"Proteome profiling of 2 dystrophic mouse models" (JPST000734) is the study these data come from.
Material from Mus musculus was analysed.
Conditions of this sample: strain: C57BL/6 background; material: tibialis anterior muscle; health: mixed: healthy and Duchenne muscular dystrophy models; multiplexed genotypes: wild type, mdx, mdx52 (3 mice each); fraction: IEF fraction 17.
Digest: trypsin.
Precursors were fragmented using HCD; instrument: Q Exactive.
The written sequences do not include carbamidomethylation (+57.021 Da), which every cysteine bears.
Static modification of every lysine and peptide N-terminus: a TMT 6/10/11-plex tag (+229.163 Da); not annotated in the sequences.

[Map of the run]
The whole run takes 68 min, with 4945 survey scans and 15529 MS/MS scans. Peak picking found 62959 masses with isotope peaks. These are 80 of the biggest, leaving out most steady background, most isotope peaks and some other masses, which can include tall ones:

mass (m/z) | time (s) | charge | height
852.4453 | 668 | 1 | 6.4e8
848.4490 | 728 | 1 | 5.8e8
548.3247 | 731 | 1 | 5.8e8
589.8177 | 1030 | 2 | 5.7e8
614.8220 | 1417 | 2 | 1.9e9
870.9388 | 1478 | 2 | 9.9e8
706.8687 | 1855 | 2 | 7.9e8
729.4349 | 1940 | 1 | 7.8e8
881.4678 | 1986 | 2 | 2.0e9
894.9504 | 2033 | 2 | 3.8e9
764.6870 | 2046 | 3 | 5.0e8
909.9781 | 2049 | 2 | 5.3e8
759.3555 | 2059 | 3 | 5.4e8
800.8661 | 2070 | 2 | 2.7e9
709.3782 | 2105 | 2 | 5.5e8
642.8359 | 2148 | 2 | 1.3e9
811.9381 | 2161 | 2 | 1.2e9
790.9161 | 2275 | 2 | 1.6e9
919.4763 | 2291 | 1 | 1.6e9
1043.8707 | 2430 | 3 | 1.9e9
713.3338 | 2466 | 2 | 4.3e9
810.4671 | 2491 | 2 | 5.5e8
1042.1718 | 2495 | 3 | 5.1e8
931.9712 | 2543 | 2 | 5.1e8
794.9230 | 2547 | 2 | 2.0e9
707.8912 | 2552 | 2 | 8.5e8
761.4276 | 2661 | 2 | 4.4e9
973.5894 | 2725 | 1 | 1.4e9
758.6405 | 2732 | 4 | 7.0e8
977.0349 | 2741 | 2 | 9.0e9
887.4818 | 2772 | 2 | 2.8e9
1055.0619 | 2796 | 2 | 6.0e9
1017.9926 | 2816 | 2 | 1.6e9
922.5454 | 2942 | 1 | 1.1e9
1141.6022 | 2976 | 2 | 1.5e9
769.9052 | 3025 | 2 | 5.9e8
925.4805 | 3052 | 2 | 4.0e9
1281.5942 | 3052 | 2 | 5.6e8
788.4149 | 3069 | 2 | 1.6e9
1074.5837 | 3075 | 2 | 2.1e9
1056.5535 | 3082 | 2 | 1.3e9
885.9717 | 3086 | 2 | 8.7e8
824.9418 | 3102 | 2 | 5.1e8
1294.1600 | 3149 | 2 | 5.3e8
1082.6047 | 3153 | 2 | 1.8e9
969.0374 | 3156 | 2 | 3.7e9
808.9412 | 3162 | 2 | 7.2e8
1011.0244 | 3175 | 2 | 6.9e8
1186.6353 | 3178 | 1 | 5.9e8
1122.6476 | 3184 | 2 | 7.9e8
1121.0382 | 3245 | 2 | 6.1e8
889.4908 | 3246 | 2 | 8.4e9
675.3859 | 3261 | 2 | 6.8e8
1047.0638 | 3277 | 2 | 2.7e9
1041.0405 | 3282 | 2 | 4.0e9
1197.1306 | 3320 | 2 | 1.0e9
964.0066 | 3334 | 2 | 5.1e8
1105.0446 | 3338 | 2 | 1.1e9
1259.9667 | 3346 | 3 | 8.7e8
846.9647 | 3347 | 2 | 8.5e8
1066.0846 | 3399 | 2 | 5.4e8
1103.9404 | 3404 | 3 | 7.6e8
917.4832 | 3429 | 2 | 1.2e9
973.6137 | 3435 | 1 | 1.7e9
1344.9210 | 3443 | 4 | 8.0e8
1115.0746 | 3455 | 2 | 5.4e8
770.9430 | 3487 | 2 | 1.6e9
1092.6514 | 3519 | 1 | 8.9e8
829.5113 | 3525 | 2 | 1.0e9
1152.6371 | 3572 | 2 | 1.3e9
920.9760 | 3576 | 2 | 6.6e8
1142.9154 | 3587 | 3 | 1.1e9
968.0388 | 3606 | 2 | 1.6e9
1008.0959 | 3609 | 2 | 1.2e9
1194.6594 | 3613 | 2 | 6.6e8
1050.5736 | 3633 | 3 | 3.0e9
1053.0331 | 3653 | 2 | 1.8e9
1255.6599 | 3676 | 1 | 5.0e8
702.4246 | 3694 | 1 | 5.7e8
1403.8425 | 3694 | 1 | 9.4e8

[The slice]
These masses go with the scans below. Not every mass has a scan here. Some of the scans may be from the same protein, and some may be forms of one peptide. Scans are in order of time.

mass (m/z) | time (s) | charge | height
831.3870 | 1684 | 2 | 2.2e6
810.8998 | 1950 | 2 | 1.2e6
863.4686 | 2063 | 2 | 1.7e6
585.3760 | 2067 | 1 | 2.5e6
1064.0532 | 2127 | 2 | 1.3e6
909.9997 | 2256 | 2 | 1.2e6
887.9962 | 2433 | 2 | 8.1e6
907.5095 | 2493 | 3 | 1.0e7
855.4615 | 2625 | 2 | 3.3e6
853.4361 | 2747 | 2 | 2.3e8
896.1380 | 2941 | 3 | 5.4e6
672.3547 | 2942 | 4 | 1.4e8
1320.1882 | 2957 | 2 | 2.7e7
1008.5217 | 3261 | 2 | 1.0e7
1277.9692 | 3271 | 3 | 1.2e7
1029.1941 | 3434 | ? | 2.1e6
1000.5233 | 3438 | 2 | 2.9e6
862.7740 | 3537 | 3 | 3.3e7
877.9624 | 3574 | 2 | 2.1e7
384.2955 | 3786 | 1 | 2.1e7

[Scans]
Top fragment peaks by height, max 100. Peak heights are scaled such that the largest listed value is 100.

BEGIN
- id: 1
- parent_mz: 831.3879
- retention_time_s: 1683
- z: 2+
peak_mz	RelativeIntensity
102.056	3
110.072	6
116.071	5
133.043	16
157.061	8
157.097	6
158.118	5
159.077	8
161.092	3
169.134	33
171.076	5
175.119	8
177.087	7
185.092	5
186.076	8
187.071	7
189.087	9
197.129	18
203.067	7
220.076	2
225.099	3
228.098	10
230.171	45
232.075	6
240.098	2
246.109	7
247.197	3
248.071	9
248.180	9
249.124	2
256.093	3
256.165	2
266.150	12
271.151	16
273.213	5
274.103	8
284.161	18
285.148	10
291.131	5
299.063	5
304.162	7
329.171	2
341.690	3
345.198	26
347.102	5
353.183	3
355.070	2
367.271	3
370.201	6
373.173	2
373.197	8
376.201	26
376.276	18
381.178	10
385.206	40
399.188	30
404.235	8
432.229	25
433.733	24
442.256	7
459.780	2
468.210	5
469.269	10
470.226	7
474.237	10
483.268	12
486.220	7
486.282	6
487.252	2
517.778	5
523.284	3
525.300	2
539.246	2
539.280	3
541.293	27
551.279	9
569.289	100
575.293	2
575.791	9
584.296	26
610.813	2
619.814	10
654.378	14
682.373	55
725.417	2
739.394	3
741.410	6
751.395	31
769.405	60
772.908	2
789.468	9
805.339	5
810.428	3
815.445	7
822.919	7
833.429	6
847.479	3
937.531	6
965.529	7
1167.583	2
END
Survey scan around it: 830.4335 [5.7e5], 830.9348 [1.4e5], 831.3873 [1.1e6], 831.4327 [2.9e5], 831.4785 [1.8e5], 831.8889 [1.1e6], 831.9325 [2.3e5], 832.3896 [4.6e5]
Sequence: DSHISPVSDACSTG (99%)
Source protein: Nascent polypeptide-associated complex subunit alpha, muscle-specific form (Naca, P70670)
Ion assignments: 569.29 [b3] | 769.41 [b5] | 682.37 [b4] | 230.17 [intact tag] | 751.40 [b5-H2O] | 399.19 [internal-PVSD] | 541.29 [a3] | 345.20 [b1] | 584.30 [b9^2+] | 432.23 [b2] | 284.16 [internal-SPV] | 133.04 [immonium C(cam)] | 654.38 [a4] | 483.27 [b7^2+] | 266.15 [internal-SPV-H2O] | 619.81 [b10^2+] | 551.28 [b3-H2O] | 159.08 [y2-H2O] | 274.10 [internal-SDA] | 404.24 [a2] | 246.11 [y3-H2O] | 965.53 [b7] | 470.23 [internal-PVSDA] | 177.09 [y2] | 110.07 [immonium H] | 741.41 [a5] | 937.53 [a7] | 347.10 [internal-DAC] | 517.78 [b8-H2O^2+] | 256.09 [internal-SDA-H2O] | 373.17 [internal-VSDA] | 1167.58 [b9] | 610.81 [b10-H2O^2+] | 575.29 [b9-H2O^2+]

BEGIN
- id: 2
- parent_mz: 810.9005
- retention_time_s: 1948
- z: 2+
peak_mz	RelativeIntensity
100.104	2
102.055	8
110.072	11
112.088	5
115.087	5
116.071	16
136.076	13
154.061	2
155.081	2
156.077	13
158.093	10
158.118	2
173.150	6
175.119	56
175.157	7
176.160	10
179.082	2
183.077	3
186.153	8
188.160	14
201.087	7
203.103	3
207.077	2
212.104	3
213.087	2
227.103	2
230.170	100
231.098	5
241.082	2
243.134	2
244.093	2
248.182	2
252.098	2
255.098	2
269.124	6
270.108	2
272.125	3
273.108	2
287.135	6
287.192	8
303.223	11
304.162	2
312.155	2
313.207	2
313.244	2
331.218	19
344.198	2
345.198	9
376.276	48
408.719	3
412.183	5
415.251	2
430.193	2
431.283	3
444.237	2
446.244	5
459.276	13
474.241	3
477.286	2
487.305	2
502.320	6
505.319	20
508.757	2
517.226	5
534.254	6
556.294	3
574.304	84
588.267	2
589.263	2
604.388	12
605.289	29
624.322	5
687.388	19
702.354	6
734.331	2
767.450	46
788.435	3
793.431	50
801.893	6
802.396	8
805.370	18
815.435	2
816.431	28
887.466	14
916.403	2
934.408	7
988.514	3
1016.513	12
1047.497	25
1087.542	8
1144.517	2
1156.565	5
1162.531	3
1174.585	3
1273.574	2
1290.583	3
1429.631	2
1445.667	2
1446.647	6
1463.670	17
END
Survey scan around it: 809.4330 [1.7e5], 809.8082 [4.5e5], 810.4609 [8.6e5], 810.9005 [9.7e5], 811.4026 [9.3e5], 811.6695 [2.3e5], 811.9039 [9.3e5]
Sequence: TQDIEAEASE(+14.02)ER (90%)
Source protein: Isoform 2 of Sarcalumenin (Srl, Q7TQ48-1)
Ion assignments: 230.17 [intact tag] | 574.30 [b3] | 175.12 [y1] | 605.29 [y5] | 816.43 [b5] | 1047.50 [y9] | 331.22 [b1] | 687.39 [b4] | 805.37 [y7] | 887.47 [b6] | 459.28 [b2] | 1016.51 [b7] | 303.22 [a1] | 158.09 [y1-NH3] | 1087.54 [b8] | 802.40 [parent-H2O^2+ iso1] | 102.06 [immonium E] | 201.09 [internal-EA] | 934.41 [y8] | 801.89 [parent-H2O^2+] | 287.14 [y2-NH3] | 534.25 [y4] | 1156.57 [b9-H2O] | 517.23 [y4-NH3] | 112.09 [immonium R-NH3] | 231.10 [internal-SE(+14.02)] | 1162.53 [y10] | 1290.58 [y11] | 203.10 [internal-SE(+14.02)-CO] | 1174.59 [b9] | 183.08 [internal-EA-H2O] | 431.28 [a2] | 556.29 [b3-H2O] | 788.44 [a5] | 272.13 [internal-AEA] | 988.51 [a7] | 244.09 [internal-QD] | 916.40 [y8-H2O] | 255.10 [internal-E(+14.02)E-H2O] | 304.16 [y2] | 588.27 [y5-NH3] | 430.19 [y3-NH3] | 273.11 [internal-E(+14.02)E] | 734.33 [y6] | 243.13 [internal-IE] | 213.09 [internal-SE(+14.02)-H2O] | 1144.52 [y10-H2O]

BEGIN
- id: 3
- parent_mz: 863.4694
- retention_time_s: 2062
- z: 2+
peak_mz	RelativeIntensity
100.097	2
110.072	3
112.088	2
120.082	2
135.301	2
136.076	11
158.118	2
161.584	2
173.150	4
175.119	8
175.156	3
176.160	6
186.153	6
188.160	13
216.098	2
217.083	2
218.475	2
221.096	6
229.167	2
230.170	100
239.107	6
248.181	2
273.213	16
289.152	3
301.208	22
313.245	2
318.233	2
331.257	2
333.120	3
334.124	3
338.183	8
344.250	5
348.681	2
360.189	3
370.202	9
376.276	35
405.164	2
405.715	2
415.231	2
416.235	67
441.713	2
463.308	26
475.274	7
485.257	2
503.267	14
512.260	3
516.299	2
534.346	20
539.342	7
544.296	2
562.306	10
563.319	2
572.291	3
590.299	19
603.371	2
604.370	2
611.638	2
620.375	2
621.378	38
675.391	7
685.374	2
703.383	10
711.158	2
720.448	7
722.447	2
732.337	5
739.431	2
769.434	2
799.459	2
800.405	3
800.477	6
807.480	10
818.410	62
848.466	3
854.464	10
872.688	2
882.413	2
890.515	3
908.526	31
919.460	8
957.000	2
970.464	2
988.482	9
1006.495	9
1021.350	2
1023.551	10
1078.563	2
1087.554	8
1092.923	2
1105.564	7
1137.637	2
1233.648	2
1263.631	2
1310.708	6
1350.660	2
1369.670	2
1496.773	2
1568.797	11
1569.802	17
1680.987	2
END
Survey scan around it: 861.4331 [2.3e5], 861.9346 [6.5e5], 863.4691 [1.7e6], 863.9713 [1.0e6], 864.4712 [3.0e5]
Sequence: ADSSLDTSVSASK (99%)
Source protein: Nascent polypeptide-associated complex subunit alpha, muscle-specific form (Naca, P70670)
Ion assignments: 230.17 [intact tag] | 416.24 [b2] | 818.41 [b6] | 621.38 [y4] | 376.28 [y1] | 908.53 [y7] | 463.31 [y2] | 301.21 [b1] | 534.35 [y3] | 590.30 [b4] | 273.21 [a1] | 503.27 [b3] | 1023.55 [y8] | 703.38 [b5] | 854.46 [parent-H2O^2+] | 562.31 [a4] | 807.48 [y6] | 988.48 [b8-H2O] | 1006.50 [b8] | 1087.55 [b9-H2O] | 919.46 [b7] | 675.39 [a5] | 475.27 [a3] | 720.45 [y5] | 1105.56 [b9] | 1310.71 [y11] | 800.41 [b6-H2O] | 572.29 [b4-H2O] | 890.52 [y7-H2O] | 485.26 [b3-H2O] | 1350.66 [b12] | 1263.63 [b11] | 603.37 [y4-H2O] | 685.37 [b5-H2O] | 217.08 [internal-DT]

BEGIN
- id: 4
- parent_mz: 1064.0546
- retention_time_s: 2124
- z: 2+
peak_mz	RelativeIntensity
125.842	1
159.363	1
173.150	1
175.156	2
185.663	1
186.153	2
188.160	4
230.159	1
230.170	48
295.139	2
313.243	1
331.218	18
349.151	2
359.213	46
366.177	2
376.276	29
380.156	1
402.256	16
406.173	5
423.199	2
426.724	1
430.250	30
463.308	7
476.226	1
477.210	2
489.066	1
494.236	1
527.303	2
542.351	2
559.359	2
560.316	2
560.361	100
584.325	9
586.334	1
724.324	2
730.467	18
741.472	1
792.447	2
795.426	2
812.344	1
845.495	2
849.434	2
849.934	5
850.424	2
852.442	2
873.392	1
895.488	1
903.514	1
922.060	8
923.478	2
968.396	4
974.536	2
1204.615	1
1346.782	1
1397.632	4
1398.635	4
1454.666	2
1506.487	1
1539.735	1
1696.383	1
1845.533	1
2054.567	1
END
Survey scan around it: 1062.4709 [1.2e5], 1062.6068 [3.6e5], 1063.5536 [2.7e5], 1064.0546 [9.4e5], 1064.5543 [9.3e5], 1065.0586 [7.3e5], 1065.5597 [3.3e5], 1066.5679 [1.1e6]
Sequence: EAPGPNGATEEDGIPSK (99%)
Source protein: Choline-phosphate cytidylyltransferase A (Pcyt1a, P49586)
Ion assignments: 560.36 [y3] | 230.17 [intact tag] | 359.21 [b1] | 430.25 [b2] | 376.28 [y1] | 730.47 [y5] | 331.22 [a1] | 402.26 [a2] | 584.33 [b4] | 463.31 [y2] | 1398.64 [b12 iso1] | 1397.63 [b12] | 542.35 [y3-H2O] | 845.50 [y6] | 795.43 [b6] | 366.18 [internal-PGPN] | 527.30 [b3] | 974.54 [y7] | 849.43 [y15^2+] | 1454.67 [b13] | 923.48 [b8] | 423.20 [internal-PGPNG] | 852.44 [b7] | 494.24 [internal-PGPNGA] | 895.49 [a8]

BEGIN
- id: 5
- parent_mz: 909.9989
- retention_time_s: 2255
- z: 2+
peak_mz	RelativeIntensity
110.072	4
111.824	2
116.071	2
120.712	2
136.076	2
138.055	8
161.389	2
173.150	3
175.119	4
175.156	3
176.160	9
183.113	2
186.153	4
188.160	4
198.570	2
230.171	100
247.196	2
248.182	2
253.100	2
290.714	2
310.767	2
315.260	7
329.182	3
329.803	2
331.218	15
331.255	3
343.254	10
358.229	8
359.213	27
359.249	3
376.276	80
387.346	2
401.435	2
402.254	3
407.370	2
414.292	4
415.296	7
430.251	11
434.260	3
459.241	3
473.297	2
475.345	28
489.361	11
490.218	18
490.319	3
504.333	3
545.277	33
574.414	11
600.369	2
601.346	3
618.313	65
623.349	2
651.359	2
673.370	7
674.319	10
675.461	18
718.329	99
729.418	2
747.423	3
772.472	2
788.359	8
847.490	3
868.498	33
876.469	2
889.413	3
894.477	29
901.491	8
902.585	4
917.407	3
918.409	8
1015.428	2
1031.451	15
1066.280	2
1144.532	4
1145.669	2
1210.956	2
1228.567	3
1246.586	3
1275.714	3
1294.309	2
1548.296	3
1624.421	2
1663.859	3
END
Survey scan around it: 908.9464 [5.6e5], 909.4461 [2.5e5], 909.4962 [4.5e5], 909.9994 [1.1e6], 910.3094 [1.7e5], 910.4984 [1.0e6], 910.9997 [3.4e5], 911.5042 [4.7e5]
Sequence: EADENENITVVK (99%)
Source protein: MICOS complex subunit Mic19 (Chchd3, Q9CRB9)
Ion assignments: 230.17 [intact tag] | 376.28 [y1] | 545.28 [b3] | 475.35 [y2] | 359.21 [b1] | 675.46 [y4] | 331.22 [a1] | 1031.45 [b7] | 430.25 [b2] | 574.41 [y3] | 674.32 [b4] | 901.49 [parent-NH3^2+] | 788.36 [b5] | 1144.53 [b8] | 902.59 [y6] | 402.25 [a2] | 359.25 [y1-NH3] | 329.18 [internal-NIT] | 889.41 [a6] | 917.41 [b6] | 1145.67 [y8]

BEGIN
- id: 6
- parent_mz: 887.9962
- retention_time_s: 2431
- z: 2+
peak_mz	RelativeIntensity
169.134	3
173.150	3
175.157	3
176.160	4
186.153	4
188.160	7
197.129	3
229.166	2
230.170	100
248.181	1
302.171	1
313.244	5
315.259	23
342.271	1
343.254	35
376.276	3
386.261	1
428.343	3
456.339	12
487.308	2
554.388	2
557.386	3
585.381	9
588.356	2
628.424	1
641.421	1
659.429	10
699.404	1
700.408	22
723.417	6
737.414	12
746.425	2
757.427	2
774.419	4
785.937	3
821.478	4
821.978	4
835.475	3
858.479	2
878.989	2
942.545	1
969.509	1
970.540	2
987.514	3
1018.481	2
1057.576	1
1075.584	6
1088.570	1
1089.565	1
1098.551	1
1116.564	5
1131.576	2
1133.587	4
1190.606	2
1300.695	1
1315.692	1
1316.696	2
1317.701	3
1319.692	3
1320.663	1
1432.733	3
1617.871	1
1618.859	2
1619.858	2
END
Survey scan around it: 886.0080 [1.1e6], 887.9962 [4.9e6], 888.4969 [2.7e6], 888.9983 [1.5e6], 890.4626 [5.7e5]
Sequence: IIEN(+0.98)GETEKPVS (99%)
Source protein: Oligoribonuclease, mitochondrial (Rexo2, Q9D8S4)
Ion assignments: 230.17 [intact tag] | 343.25 [b1] | 315.26 [a1] | 700.41 [b4] | 737.41 [b9^2+] | 456.34 [b2] | 659.43 [y4] | 585.38 [b3] | 1075.58 [y8] | 1116.56 [b8] | 169.13 [internal-PV-CO] | 835.48 [b11^2+] | 197.13 [internal-PV] | 428.34 [a2] | 557.39 [a3] | 785.94 [b10^2+] | 1432.73 [y11] | 987.51 [b7] | 487.31 [internal-EK] | 588.36 [internal-TEK] | 757.43 [b5] | 1190.61 [y9] | 878.99 [parent-H2O^2+] | 554.39 [internal-KPV] | 302.17 [y3] | 1098.55 [b8-H2O] | 1089.57 [a8 iso1] | 1057.58 [y8-H2O] | 969.51 [b7-H2O] | 1088.57 [a8] | 641.42 [y4-H2O]

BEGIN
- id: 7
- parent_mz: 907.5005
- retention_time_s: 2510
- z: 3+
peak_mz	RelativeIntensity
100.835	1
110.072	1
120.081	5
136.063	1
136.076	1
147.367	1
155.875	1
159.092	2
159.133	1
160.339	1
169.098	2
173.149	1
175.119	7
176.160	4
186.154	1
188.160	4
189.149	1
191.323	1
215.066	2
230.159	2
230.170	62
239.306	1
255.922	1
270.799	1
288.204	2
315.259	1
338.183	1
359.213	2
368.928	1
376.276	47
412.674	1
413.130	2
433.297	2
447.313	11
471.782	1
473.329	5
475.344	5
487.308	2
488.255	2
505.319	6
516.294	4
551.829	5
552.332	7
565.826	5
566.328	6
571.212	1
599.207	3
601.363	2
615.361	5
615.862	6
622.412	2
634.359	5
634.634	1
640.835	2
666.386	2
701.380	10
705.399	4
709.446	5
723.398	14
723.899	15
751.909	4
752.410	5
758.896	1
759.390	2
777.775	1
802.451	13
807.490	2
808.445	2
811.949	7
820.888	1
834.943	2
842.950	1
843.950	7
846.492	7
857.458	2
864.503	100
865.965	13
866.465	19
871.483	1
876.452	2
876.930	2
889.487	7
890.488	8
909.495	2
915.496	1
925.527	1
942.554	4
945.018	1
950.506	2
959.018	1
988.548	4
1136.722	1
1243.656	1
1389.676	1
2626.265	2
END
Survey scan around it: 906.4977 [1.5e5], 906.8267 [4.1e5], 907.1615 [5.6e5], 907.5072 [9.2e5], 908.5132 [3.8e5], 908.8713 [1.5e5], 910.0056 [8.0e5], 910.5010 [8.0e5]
Sequence: EEEKGVVTN(+0.98)GLDVSPAEEK as its M+2 isotope (90%)
Source protein: Neurofilament medium polypeptide (Nefm, P08553)
Ion assignments: 230.17 [intact tag] | 376.28 [y1] | 866.47 [b12^2+ iso1] | 723.90 [b9^2+ iso1] | 723.40 [b9^2+] | 802.45 [y5] | 865.97 [b12^2+] | 890.49 [y6 iso1] | 889.49 [y6] | 505.32 [y2] | 566.33 [b6^2+ iso1] | 615.86 [b7^2+ iso1] | 565.83 [b6^2+] | 634.36 [y3] | 752.41 [b10^2+ iso1] | 615.36 [b7^2+] | 751.91 [b10^2+] | 516.29 [b5^2+] | 705.40 [y4] | 988.55 [y7] | 808.45 [b11^2+] | 487.31 [y2-H2O] | 359.21 [b1] | 488.26 [b2] | 857.46 [b12-NH3^2+] | 950.51 [b14-NH3^2+] | 915.50 [b13^2+] | 959.02 [b14^2+]

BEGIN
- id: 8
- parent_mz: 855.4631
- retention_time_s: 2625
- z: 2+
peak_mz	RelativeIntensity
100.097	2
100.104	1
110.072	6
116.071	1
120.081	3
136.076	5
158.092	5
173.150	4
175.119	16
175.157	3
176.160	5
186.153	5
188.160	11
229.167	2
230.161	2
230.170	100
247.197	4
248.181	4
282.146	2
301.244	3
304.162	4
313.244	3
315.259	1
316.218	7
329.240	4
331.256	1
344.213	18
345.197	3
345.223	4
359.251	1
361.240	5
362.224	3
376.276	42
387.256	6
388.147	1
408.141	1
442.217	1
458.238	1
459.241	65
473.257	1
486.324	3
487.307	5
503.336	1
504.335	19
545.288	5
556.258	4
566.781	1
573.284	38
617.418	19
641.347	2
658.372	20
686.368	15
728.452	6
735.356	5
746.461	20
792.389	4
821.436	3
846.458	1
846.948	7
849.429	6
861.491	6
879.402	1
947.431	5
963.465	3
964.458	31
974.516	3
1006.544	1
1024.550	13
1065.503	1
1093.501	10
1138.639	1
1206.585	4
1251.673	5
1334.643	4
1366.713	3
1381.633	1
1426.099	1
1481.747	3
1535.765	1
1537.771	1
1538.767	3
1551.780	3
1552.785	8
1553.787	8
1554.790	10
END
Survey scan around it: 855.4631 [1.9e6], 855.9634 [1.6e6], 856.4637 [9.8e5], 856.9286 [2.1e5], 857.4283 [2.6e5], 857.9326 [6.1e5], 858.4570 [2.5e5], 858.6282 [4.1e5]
Sequence: NDNIYDELQK (99%)
Source protein: Bis(5'-adenosyl)-triphosphatase (Fhit, O89106)
Ion assignments: 230.17 [intact tag] | 459.24 [b2] | 376.28 [y1] | 573.28 [b3] | 964.46 [b6] | 746.46 [y4] | 658.37 [a4] | 504.34 [y2] | 617.42 [y3] | 344.21 [b1] | 686.37 [b4] | 1024.55 [y6] | 1093.50 [b7] | 846.95 [parent-NH3^2+] | 316.22 [a1] | 861.49 [y5] | 849.43 [b5] | 728.45 [y4-H2O] | 1251.67 [y8] | 487.31 [y2-NH3] | 545.29 [a3] | 947.43 [b6-NH3] | 136.08 [immonium Y] | 1334.64 [b9] | 556.26 [b3-NH3] | 1206.59 [b8] | 821.44 [a5] | 1366.71 [y9] | 486.32 [y2-H2O] | 442.22 [b2-NH3] | 1006.54 [y6-H2O] | 359.25 [y1-NH3] | 846.46 [parent-H2O^2+] | 408.14 [internal-YDE] | 1065.50 [a7]

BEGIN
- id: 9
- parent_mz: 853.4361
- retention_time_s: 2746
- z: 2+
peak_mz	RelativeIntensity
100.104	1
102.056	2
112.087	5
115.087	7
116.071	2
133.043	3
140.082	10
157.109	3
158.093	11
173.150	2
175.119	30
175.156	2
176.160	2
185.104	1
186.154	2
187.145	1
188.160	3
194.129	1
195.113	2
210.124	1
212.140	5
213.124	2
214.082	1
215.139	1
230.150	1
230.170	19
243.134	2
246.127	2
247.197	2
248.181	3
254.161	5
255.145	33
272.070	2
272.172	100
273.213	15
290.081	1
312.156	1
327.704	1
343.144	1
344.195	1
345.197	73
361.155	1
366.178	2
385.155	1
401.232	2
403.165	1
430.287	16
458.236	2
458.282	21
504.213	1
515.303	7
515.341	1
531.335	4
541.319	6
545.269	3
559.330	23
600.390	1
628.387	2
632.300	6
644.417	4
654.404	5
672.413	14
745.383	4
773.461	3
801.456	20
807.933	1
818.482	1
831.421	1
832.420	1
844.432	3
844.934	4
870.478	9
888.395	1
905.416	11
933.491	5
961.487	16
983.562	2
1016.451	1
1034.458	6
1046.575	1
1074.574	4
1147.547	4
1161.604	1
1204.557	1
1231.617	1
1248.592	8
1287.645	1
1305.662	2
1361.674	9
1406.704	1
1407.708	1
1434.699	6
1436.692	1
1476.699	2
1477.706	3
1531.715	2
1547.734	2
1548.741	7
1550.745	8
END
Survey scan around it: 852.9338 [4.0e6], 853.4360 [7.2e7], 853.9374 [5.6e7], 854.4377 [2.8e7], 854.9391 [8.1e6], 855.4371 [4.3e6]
Sequence: DITLECISSGEPR (99%)
Source protein: Basement membrane-specific heparan sulfate proteoglycan core protein (Hspg2, E9PZ16)
Ion assignments: 272.17 [y2] | 345.20 [b1] | 255.15 [y2-NH3] | 175.12 [y1] | 559.33 [b3] | 458.28 [b2] | 801.46 [b5] | 230.17 [intact tag] | 430.29 [a2] | 961.49 [b6] | 672.41 [b4] | 905.42 [y8] | 158.09 [y1-NH3] | 1361.67 [y12] | 1248.59 [y11] | 632.30 [y6] | 541.32 [b3-H2O] | 1034.46 [y9] | 1434.70 [b11] | 654.40 [b4-H2O] | 254.16 [y2-H2O] | 112.09 [immonium R-NH3] | 933.49 [a6] | 1147.55 [y10] | 1074.57 [b7] | 644.42 [a4] | 844.93 [parent-H2O^2+ iso1] | 745.38 [y7] | 531.34 [a3] | 545.27 [y5] | 133.04 [immonium C(cam)] | 844.43 [parent-H2O^2+] | 773.46 [a5] | 157.11 [y1-H2O] | 458.24 [y4] | 1305.66 [b10] | 243.13 [internal-LE] | 102.06 [immonium E] | 272.07 [internal-EC-H2O] | 1161.60 [b8] | 187.15 [internal-IT-CO] | 1046.58 [a7] | 215.14 [internal-IT] | 290.08 [internal-EC] | 1016.45 [y9-H2O] | 888.40 [y8-NH3] | 343.14 [internal-CIS-H2O] | 403.17 [internal-LEC] | 1407.71 [a11 iso1] | 1287.65 [b10-H2O] | 385.16 [internal-LEC-H2O] | 361.16 [internal-CIS] | 1406.70 [a11] | 504.21 [internal-TLEC]

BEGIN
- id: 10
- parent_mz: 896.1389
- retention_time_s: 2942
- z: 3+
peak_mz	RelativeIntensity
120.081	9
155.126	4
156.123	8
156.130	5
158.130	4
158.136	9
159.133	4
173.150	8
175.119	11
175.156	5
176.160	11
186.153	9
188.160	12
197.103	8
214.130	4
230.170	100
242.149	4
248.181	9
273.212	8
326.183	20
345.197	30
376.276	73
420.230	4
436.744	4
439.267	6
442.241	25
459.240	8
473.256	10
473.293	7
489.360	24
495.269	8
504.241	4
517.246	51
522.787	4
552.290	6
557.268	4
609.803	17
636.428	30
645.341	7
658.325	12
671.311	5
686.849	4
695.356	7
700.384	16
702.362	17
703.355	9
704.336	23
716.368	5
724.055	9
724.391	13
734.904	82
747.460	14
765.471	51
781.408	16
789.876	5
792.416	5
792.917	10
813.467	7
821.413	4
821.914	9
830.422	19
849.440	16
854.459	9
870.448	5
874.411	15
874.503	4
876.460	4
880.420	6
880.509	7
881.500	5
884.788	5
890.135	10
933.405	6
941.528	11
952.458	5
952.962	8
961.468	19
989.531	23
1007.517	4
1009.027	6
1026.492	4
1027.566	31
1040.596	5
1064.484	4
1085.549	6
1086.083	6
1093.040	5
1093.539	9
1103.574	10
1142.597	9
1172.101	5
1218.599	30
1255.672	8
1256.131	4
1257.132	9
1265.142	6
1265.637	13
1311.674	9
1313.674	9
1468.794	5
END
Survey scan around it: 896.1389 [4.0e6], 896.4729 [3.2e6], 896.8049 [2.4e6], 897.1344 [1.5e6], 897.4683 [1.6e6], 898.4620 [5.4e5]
Sequence: DGDKN(+0.98)NDGRIDFDEFLK (99%)
Source protein: Troponin C, skeletal muscle (Tnnc2, P20801)
Ion assignments: 230.17 [intact tag] | 734.90 [y10^2+] | 376.28 [y1] | 517.25 [b3] | 765.47 [y4] | 1027.57 [y6] | 1218.60 [b7] | 345.20 [b1] | 636.43 [y3] | 442.24 [internal-DGRI] | 489.36 [y2] | 989.53 [b5] | 830.42 [b11^2+] | 961.47 [b13^2+] | 609.80 [b7^2+] | 702.36 [internal-DKN(+0.98)N] | 781.41 [y16^3+] | 849.44 [y12^2+] | 747.46 [y4-H2O] | 724.39 [y14^3+ iso1] | 890.14 [parent-H2O^3+] | 1103.57 [b6] | 821.91 [b11-NH3^2+] | 120.08 [immonium F] | 724.06 [y14^3+] | 1142.60 [y7] | 1255.67 [y8] | 952.96 [b13-NH3^2+] | 495.27 [b5^2+] | 473.29 [internal-DK] | 645.34 [internal-GDKN(+0.98)] | 552.29 [b6^2+] | 716.37 [b9^2+] | 792.42 [y11^2+] | 1468.79 [y10] | 952.46 [b13-H2O^2+] | 874.50 [b4] | 821.41 [b11-H2O^2+] | 214.13 [internal-GR]

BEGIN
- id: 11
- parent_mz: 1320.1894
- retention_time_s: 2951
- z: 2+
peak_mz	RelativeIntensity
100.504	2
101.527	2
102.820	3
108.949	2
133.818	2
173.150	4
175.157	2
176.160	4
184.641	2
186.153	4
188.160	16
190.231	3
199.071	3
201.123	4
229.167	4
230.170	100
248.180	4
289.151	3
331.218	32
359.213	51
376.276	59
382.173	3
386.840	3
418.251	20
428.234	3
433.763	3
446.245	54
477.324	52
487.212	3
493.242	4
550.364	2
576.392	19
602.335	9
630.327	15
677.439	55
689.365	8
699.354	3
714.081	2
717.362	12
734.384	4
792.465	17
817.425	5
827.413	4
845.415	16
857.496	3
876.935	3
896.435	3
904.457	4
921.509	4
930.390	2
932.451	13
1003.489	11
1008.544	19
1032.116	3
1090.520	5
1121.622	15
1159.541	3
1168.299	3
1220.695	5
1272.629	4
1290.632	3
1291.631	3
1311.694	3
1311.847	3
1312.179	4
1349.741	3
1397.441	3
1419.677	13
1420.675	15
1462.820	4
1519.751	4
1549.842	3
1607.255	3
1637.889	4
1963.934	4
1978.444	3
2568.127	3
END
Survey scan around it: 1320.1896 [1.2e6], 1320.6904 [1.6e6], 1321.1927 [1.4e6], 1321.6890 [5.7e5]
Sequence: ESPSSQSASSLEVLSEDTVTK (99%)
Source protein: Nascent polypeptide-associated complex subunit alpha, muscle-specific form (Naca, P70670)
Ion assignments: 230.17 [intact tag] | 376.28 [y1] | 677.44 [y4] | 446.25 [b2] | 477.32 [y2] | 359.21 [b1] | 331.22 [a1] | 418.25 [a2] | 1008.54 [y7] | 576.39 [y3] | 792.47 [y5] | 845.42 [b6] | 630.33 [b4] | 1121.62 [y8] | 1420.68 [b12 iso1] | 932.45 [b7] | 1419.68 [b12] | 717.36 [b5] | 1003.49 [b8] | 602.34 [a4] | 689.37 [a5] | 1220.70 [y9] | 817.43 [a6] | 1090.52 [b9] | 827.41 [b6-H2O] | 1462.82 [y11] | 904.46 [a7] | 201.12 [internal-SL] | 921.51 [y6] | 1272.63 [b11-H2O] | 487.21 [internal-PSSQS] | 428.23 [b2-H2O] | 699.35 [b5-H2O] | 1291.63 [b11 iso1] | 1349.74 [y10] | 1549.84 [y12] | 1290.63 [b11] | 1159.54 [b10-H2O]

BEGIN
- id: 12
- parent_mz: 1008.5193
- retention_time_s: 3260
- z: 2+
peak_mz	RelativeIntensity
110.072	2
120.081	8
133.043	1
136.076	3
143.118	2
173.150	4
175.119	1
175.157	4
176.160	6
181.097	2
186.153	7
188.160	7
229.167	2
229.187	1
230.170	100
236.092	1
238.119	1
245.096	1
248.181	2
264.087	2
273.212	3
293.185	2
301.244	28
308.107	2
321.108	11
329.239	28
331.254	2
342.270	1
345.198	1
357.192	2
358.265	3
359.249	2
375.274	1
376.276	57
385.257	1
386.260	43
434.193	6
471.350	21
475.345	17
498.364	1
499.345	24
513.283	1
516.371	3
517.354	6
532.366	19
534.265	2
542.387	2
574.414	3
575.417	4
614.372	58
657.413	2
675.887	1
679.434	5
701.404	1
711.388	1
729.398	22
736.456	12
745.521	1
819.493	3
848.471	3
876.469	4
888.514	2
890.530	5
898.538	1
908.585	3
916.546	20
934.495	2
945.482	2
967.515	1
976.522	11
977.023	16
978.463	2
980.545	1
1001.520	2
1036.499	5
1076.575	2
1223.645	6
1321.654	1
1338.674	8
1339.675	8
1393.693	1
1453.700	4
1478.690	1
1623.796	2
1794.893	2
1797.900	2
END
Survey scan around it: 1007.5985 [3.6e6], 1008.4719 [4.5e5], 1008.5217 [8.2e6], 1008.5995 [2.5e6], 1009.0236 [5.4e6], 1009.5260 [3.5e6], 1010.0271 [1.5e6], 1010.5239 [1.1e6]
Sequence: VGIN(+0.98)DFCPM(+15.99)GFGVK (90%); or VGIN(+0.98)DFCP(+15.99)MGFGVK (5%)
The fragments leave the site open.
Source protein: Biglycan (Bgn, P28653)
Ion assignments (best match): 230.17 [intact tag] | 614.37 [b4] | 376.28 [y1] | 386.26 [b2] | 301.24 [a1] | 329.24 [b1] | 499.35 [b3] | 729.40 [b5] | 471.35 [a3] | 916.55 [y7-CH4SO] | 532.37 [y3] | 475.35 [y2] | 977.02 [parent-CH4SO^2+ iso1] | 736.46 [y5] | 976.52 [parent-CH4SO^2+] | 1339.68 [y10-CH4SO iso1] | 120.08 [immonium F] | 1338.67 [y10-CH4SO] | 1223.65 [y9-CH4SO] | 679.43 [y4] | 1036.50 [b7] | 876.47 [b6] | 1453.70 [y11-CH4SO] | 358.27 [a2] | 848.47 [a6] | 819.49 [y6-CH4SO] | 1076.58 [y8-CH4SO] | 359.25 [y1-NH3] | 1623.80 [y13-CH4SO] | 308.11 [internal-FC] | 980.55 [y7] | 701.40 [a5] | 133.04 [immonium C(cam)] | 711.39 [b5-H2O] | 245.10 [internal-PM(+15.99)]

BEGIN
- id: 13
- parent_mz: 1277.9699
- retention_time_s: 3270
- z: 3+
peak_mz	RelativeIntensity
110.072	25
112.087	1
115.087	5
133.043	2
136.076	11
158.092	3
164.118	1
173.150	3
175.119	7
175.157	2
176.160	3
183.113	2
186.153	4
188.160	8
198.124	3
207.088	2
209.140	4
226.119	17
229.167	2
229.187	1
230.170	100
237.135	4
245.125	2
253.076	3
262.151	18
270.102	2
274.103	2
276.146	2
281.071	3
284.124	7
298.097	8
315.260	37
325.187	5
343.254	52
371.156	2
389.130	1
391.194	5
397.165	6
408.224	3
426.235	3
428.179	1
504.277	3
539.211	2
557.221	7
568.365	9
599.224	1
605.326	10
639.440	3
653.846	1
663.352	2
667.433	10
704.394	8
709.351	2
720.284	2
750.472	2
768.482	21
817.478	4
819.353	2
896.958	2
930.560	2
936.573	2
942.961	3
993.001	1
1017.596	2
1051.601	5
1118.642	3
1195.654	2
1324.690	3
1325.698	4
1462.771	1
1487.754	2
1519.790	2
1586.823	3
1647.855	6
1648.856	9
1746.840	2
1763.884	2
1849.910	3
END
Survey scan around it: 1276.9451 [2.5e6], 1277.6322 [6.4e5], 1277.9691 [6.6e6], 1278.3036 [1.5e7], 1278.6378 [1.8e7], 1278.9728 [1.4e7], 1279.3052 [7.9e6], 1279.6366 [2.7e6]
Sequence: IPQVTPADSGEYVCHVSN(+0.98)GAGSQETSLIVTIESR (90%)
Source protein: Basement membrane-specific heparan sulfate proteoglycan core protein (Hspg2, E9PZ16)
Ion assignments: 230.17 [intact tag] | 343.25 [b1] | 315.26 [a1] | 110.07 [immonium H] | 768.48 [b5] | 262.15 [y2] | 226.12 [internal-PQ] | 136.08 [immonium Y] | 667.43 [b4] | 605.33 [y5] | 1648.86 [y16 iso1] | 568.37 [b3] | 704.39 [y6] | 298.10 [internal-CH] | 557.22 [internal-PADSGE] | 284.12 [internal-PAD] | 175.12 [y1] | 1647.86 [y16] | 397.17 [internal-VCH] | 391.19 [y3] | 1051.60 [b8] | 325.19 [internal-PQV] | 237.14 [internal-HV] | 1325.70 [b11 iso1] | 817.48 [y7] | 209.14 [internal-HV-CO] | 504.28 [y4] | 639.44 [a4] | 158.09 [y1-NH3] | 1324.69 [b11] | 1849.91 [y18] | 426.24 [internal-PQVT] | 1586.82 [b13] | 198.12 [internal-PQ-CO] | 1118.64 [y10] | 1487.75 [b12] | 133.04 [immonium C(cam)] | 270.10 [internal-CH-CO] | 750.47 [b5-H2O] | 1017.60 [y9] | 1519.79 [y14] | 274.10 [internal-ADS] | 930.56 [y8] | 371.16 [internal-PADS] | 936.57 [b7] | 245.13 [y2-NH3] | 1195.65 [b10] | 389.13 [internal-DSGE] | 428.18 [internal-PADSG] | 1462.77 [y13] | 112.09 [immonium R-NH3]

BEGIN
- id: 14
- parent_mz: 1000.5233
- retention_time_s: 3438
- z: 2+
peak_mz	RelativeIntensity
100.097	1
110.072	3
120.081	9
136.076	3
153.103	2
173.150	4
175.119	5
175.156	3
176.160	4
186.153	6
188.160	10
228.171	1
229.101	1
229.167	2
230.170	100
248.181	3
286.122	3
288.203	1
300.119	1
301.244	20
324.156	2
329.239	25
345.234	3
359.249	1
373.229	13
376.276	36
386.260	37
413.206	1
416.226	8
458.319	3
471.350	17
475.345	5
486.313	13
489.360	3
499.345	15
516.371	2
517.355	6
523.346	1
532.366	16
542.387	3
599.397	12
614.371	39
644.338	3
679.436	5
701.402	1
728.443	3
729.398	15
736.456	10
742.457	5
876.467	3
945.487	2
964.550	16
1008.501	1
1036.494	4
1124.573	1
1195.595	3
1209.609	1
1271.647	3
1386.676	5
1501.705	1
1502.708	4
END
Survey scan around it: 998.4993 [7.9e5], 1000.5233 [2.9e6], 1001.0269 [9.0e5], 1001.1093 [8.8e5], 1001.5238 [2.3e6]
Against scan 12, this peptide measures about 15.99 Da lighter. Recurring here: scan 12's b5, b6, b7, y1, y2, y3, y4 and y5. Shifted by that mass: that scan's y7 to 964.55.
Sequence: VGIN(+0.98)DFCPMGFGVK (99%)
Source protein: Biglycan (Bgn, P28653)
Ion assignments: 230.17 [intact tag] | 614.37 [b4] | 386.26 [b2] | 376.28 [y1] | 329.24 [b1] | 301.24 [a1] | 471.35 [a3] | 532.37 [y3] | 964.55 [y7] | 499.35 [b3] | 729.40 [b5] | 736.46 [y5] | 120.08 [immonium F] | 475.35 [y2] | 679.44 [y4] | 1386.68 [y10] | 1036.49 [b7] | 876.47 [b6] | 1271.65 [y9] | 458.32 [y2-NH3] | 286.12 [internal-PMG] | 359.25 [y1-NH3] | 701.40 [a5] | 1124.57 [y8] | 229.10 [internal-PM] | 1008.50 [a7] | 1501.71 [y11]

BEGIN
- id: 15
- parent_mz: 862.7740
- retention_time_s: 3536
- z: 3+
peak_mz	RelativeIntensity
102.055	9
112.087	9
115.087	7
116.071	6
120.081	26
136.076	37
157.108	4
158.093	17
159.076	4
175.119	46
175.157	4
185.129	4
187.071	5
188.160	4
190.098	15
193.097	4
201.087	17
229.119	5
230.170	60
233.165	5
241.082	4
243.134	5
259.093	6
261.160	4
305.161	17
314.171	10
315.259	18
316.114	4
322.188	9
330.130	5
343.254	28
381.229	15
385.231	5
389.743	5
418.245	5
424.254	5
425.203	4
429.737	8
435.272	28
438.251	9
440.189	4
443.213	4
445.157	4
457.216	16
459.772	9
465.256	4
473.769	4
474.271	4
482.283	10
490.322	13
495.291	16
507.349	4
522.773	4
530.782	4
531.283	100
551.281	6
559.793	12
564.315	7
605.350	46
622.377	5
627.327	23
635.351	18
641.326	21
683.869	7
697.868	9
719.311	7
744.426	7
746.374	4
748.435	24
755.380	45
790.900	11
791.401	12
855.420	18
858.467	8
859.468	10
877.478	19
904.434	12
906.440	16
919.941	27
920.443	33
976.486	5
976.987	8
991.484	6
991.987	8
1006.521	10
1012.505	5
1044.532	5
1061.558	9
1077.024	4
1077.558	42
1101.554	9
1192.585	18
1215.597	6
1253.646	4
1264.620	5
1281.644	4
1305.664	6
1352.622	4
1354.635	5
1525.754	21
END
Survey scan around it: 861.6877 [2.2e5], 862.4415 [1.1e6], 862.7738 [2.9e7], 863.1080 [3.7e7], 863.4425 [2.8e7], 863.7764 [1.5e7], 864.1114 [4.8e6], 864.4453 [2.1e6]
Sequence: IFDRNADGYIDAEELAEIFR (99%)
Source protein: Troponin C, skeletal muscle (Tnnc2, P20801)
Ion assignments: 531.28 [b7^2+] | 230.17 [intact tag] | 175.12 [y1] | 605.35 [b3] | 755.38 [b11^2+] | 1077.56 [y9] | 136.08 [immonium Y] | 920.44 [b14^2+ iso1] | 343.25 [b1] | 435.27 [y3] | 919.94 [b14^2+] | 120.08 [immonium F] | 748.44 [y6] | 1525.75 [y13] | 641.33 [b9^2+] | 877.48 [y7] | 855.42 [b13^2+] | 635.35 [y5] | 1192.59 [y10] | 315.26 [a1] | 305.16 [y2-NH3] | 201.09 [internal-AE] | 158.09 [y1-NH3] | 457.22 [internal-DRNA] | 381.23 [b4^2+] | 490.32 [b2] | 559.79 [b8^2+] | 904.43 [y16-H2O^2+] | 791.40 [b12^2+ iso1] | 790.90 [b12^2+] | 1006.52 [y8] | 314.17 [internal-ELA] | 859.47 [y7-H2O] | 322.19 [y2] | 1061.56 [b7] | 697.87 [b10^2+] | 438.25 [b5^2+] | 112.09 [immonium R-NH3] | 102.06 [immonium E] | 1101.55 [b8-NH3] | 976.99 [b15^2+ iso1] | 429.74 [b5-NH3^2+] | 858.47 [b5-NH3] | 991.99 [y17^2+ iso1] | 564.32 [y4] | 744.43 [b4-NH3] | 1305.66 [y11] | 551.28 [b8-NH3^2+] | 991.48 [y17^2+] | 259.09 [internal-EE] | 187.07 [internal-AD] | 330.13 [internal-AEE] | 233.17 [internal-IF-CO] | 976.49 [b15^2+] | 418.25 [y3-NH3] | 243.13 [internal-EL] | 1044.53 [b7-NH3] | 229.12 [internal-ID] | 1264.62 [b9-NH3] | 316.11 [internal-DAE] | 465.26 [b6-NH3^2+] | 185.13 [internal-LA] | 241.08 [internal-EE-H2O] | 159.08 [internal-AD-CO] | 474.27 [b6^2+ iso1] | 1253.65 [a9] | 157.11 [y1-H2O] | 261.16 [internal-IF] | 1281.64 [b9] | 522.77 [b7-NH3^2+] | 473.77 [b6^2+] | 445.16 [internal-DAEE] | 443.21 [internal-AEEL] | 746.37 [b11-H2O^2+]

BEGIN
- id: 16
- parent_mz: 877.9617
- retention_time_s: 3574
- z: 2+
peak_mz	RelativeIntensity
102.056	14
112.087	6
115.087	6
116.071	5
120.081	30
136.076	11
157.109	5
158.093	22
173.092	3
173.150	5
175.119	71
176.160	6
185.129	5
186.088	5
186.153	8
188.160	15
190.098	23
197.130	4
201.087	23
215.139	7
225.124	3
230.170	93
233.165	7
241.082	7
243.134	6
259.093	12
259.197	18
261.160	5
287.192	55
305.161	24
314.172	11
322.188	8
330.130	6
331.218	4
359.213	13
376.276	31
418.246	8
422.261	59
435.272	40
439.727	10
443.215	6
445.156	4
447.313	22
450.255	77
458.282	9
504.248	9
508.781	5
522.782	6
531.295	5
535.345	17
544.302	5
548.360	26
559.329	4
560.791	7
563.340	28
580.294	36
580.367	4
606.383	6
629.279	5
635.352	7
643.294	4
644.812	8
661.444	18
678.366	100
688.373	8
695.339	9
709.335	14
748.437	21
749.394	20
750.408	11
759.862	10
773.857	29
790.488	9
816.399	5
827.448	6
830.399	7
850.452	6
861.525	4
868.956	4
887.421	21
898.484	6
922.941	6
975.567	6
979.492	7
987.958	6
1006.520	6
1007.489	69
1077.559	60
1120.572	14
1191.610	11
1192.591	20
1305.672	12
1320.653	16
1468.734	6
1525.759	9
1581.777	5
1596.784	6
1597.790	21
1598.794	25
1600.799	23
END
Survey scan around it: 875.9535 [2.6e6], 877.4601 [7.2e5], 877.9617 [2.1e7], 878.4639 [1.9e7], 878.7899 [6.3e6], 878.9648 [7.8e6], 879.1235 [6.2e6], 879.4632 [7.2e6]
Relative to scan 15, the neutral mass is about 831.39 Da lighter. Shared peaks include that scan's y2, y3, y5, y6, y8, y9, y10 and y11. Moved by the same mass: that scan's b9 to 450.26 (b2 here).
Sequence: GYIDAEELAEIFR (99%)
Source protein: Troponin C, skeletal muscle (Tnnc2, P20801)
Ion assignments: 678.37 [b4] | 230.17 [intact tag] | 450.26 [b2] | 175.12 [y1] | 1007.49 [b7] | 1077.56 [y9] | 422.26 [a2] | 287.19 [b1] | 435.27 [y3] | 120.08 [immonium F] | 563.34 [b3] | 305.16 [y2-NH3] | 201.09 [internal-AE] | 158.09 [y1-NH3] | 748.44 [y6] | 1192.59 [y10] | 259.20 [a1] | 535.35 [a3] | 1320.65 [b10] | 1120.57 [b8] | 102.06 [immonium E] | 259.09 [internal-EE] | 1305.67 [y11] | 136.08 [immonium Y] | 314.17 [internal-ELA] | 1191.61 [b9] | 322.19 [y2] | 418.25 [y3-NH3] | 241.08 [internal-EE-H2O] | 215.14 [internal-EL-CO] | 233.17 [internal-IF-CO] | 979.49 [a7] | 635.35 [y5] | 243.13 [internal-EL] | 330.13 [internal-AEE] | 1468.73 [y12] | 443.22 [internal-AEEL] | 1006.52 [y8] | 112.09 [immonium R-NH3] | 157.11 [y1-H2O] | 261.16 [internal-IF] | 185.13 [internal-LA] | 445.16 [internal-DAEE] | 868.96 [parent-H2O^2+] | 225.12 [internal-EL-H2O] | 173.09 [internal-AE-CO]

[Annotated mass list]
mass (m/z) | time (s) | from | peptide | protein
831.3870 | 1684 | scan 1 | DSHISPVSDACSTG | Naca
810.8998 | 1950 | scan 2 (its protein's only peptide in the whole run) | TQDIEAEASE(+14.02)ER | Srl (rests on one peptide)
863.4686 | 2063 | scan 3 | ADSSLDTSVSASK | Naca
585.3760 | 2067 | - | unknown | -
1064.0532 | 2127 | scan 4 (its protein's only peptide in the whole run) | EAPGPNGATEEDGIPSK | Pcyt1a (rests on one peptide)
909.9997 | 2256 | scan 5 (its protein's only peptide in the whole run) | EADENENITVVK | Chchd3 (rests on one peptide)
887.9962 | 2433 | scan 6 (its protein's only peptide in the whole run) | IIEN(+0.98)GETEKPVS | Rexo2 (rests on one peptide)
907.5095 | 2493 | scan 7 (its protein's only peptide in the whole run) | EEEKGVVTN(+0.98)GLDVSPAEEK as its M+2 isotope | Nefm (rests on one peptide)
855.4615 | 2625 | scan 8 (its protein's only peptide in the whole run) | NDNIYDELQK | Fhit (rests on one peptide)
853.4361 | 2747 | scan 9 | DITLECISSGEPR | Hspg2
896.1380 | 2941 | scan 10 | DGDKN(+0.98)NDGRIDFDEFLK | Tnnc2
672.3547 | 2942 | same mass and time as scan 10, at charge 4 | DGDKN(+0.98)NDGRIDFDEFLK | Tnnc2
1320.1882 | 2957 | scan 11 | ESPSSQSASSLEVLSEDTVTK | Naca
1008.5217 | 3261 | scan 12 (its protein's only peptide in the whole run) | VGIN(+0.98)DFCPM(+15.99)GFGVK (site uncertain) | Bgn (rests on one peptide)
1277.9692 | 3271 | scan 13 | IPQVTPADSGEYVCHVSN(+0.98)GAGSQETSLIVTIESR | Hspg2
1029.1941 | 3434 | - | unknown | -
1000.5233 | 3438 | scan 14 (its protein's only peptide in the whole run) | VGIN(+0.98)DFCPMGFGVK | Bgn (rests on one peptide)
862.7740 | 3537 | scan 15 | IFDRNADGYIDAEELAEIFR | Tnnc2
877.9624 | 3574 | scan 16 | GYIDAEELAEIFR | Tnnc2
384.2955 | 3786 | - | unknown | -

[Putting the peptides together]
- Scans 1, 3 and 11: 3 peptides of Nascent polypeptide-associated complex subunit alpha, muscle-specific form (Naca, P70670). These scans cover residues 518-538, 697-709 and 1753-1766 of its 2187 residues.
- Scans 9 and 13: 2 peptides of Basement membrane-specific heparan sulfate proteoglycan core protein (Hspg2, E9PZ16). These scans cover residues 2585-2618 and 3126-3138 of its 4383 residues.
- Scans 10, 15 and 16: 3 peptides of Troponin C, skeletal muscle (Tnnc2, P20801). These scans cover residues 102-121 and 138-154 of its 160 residues.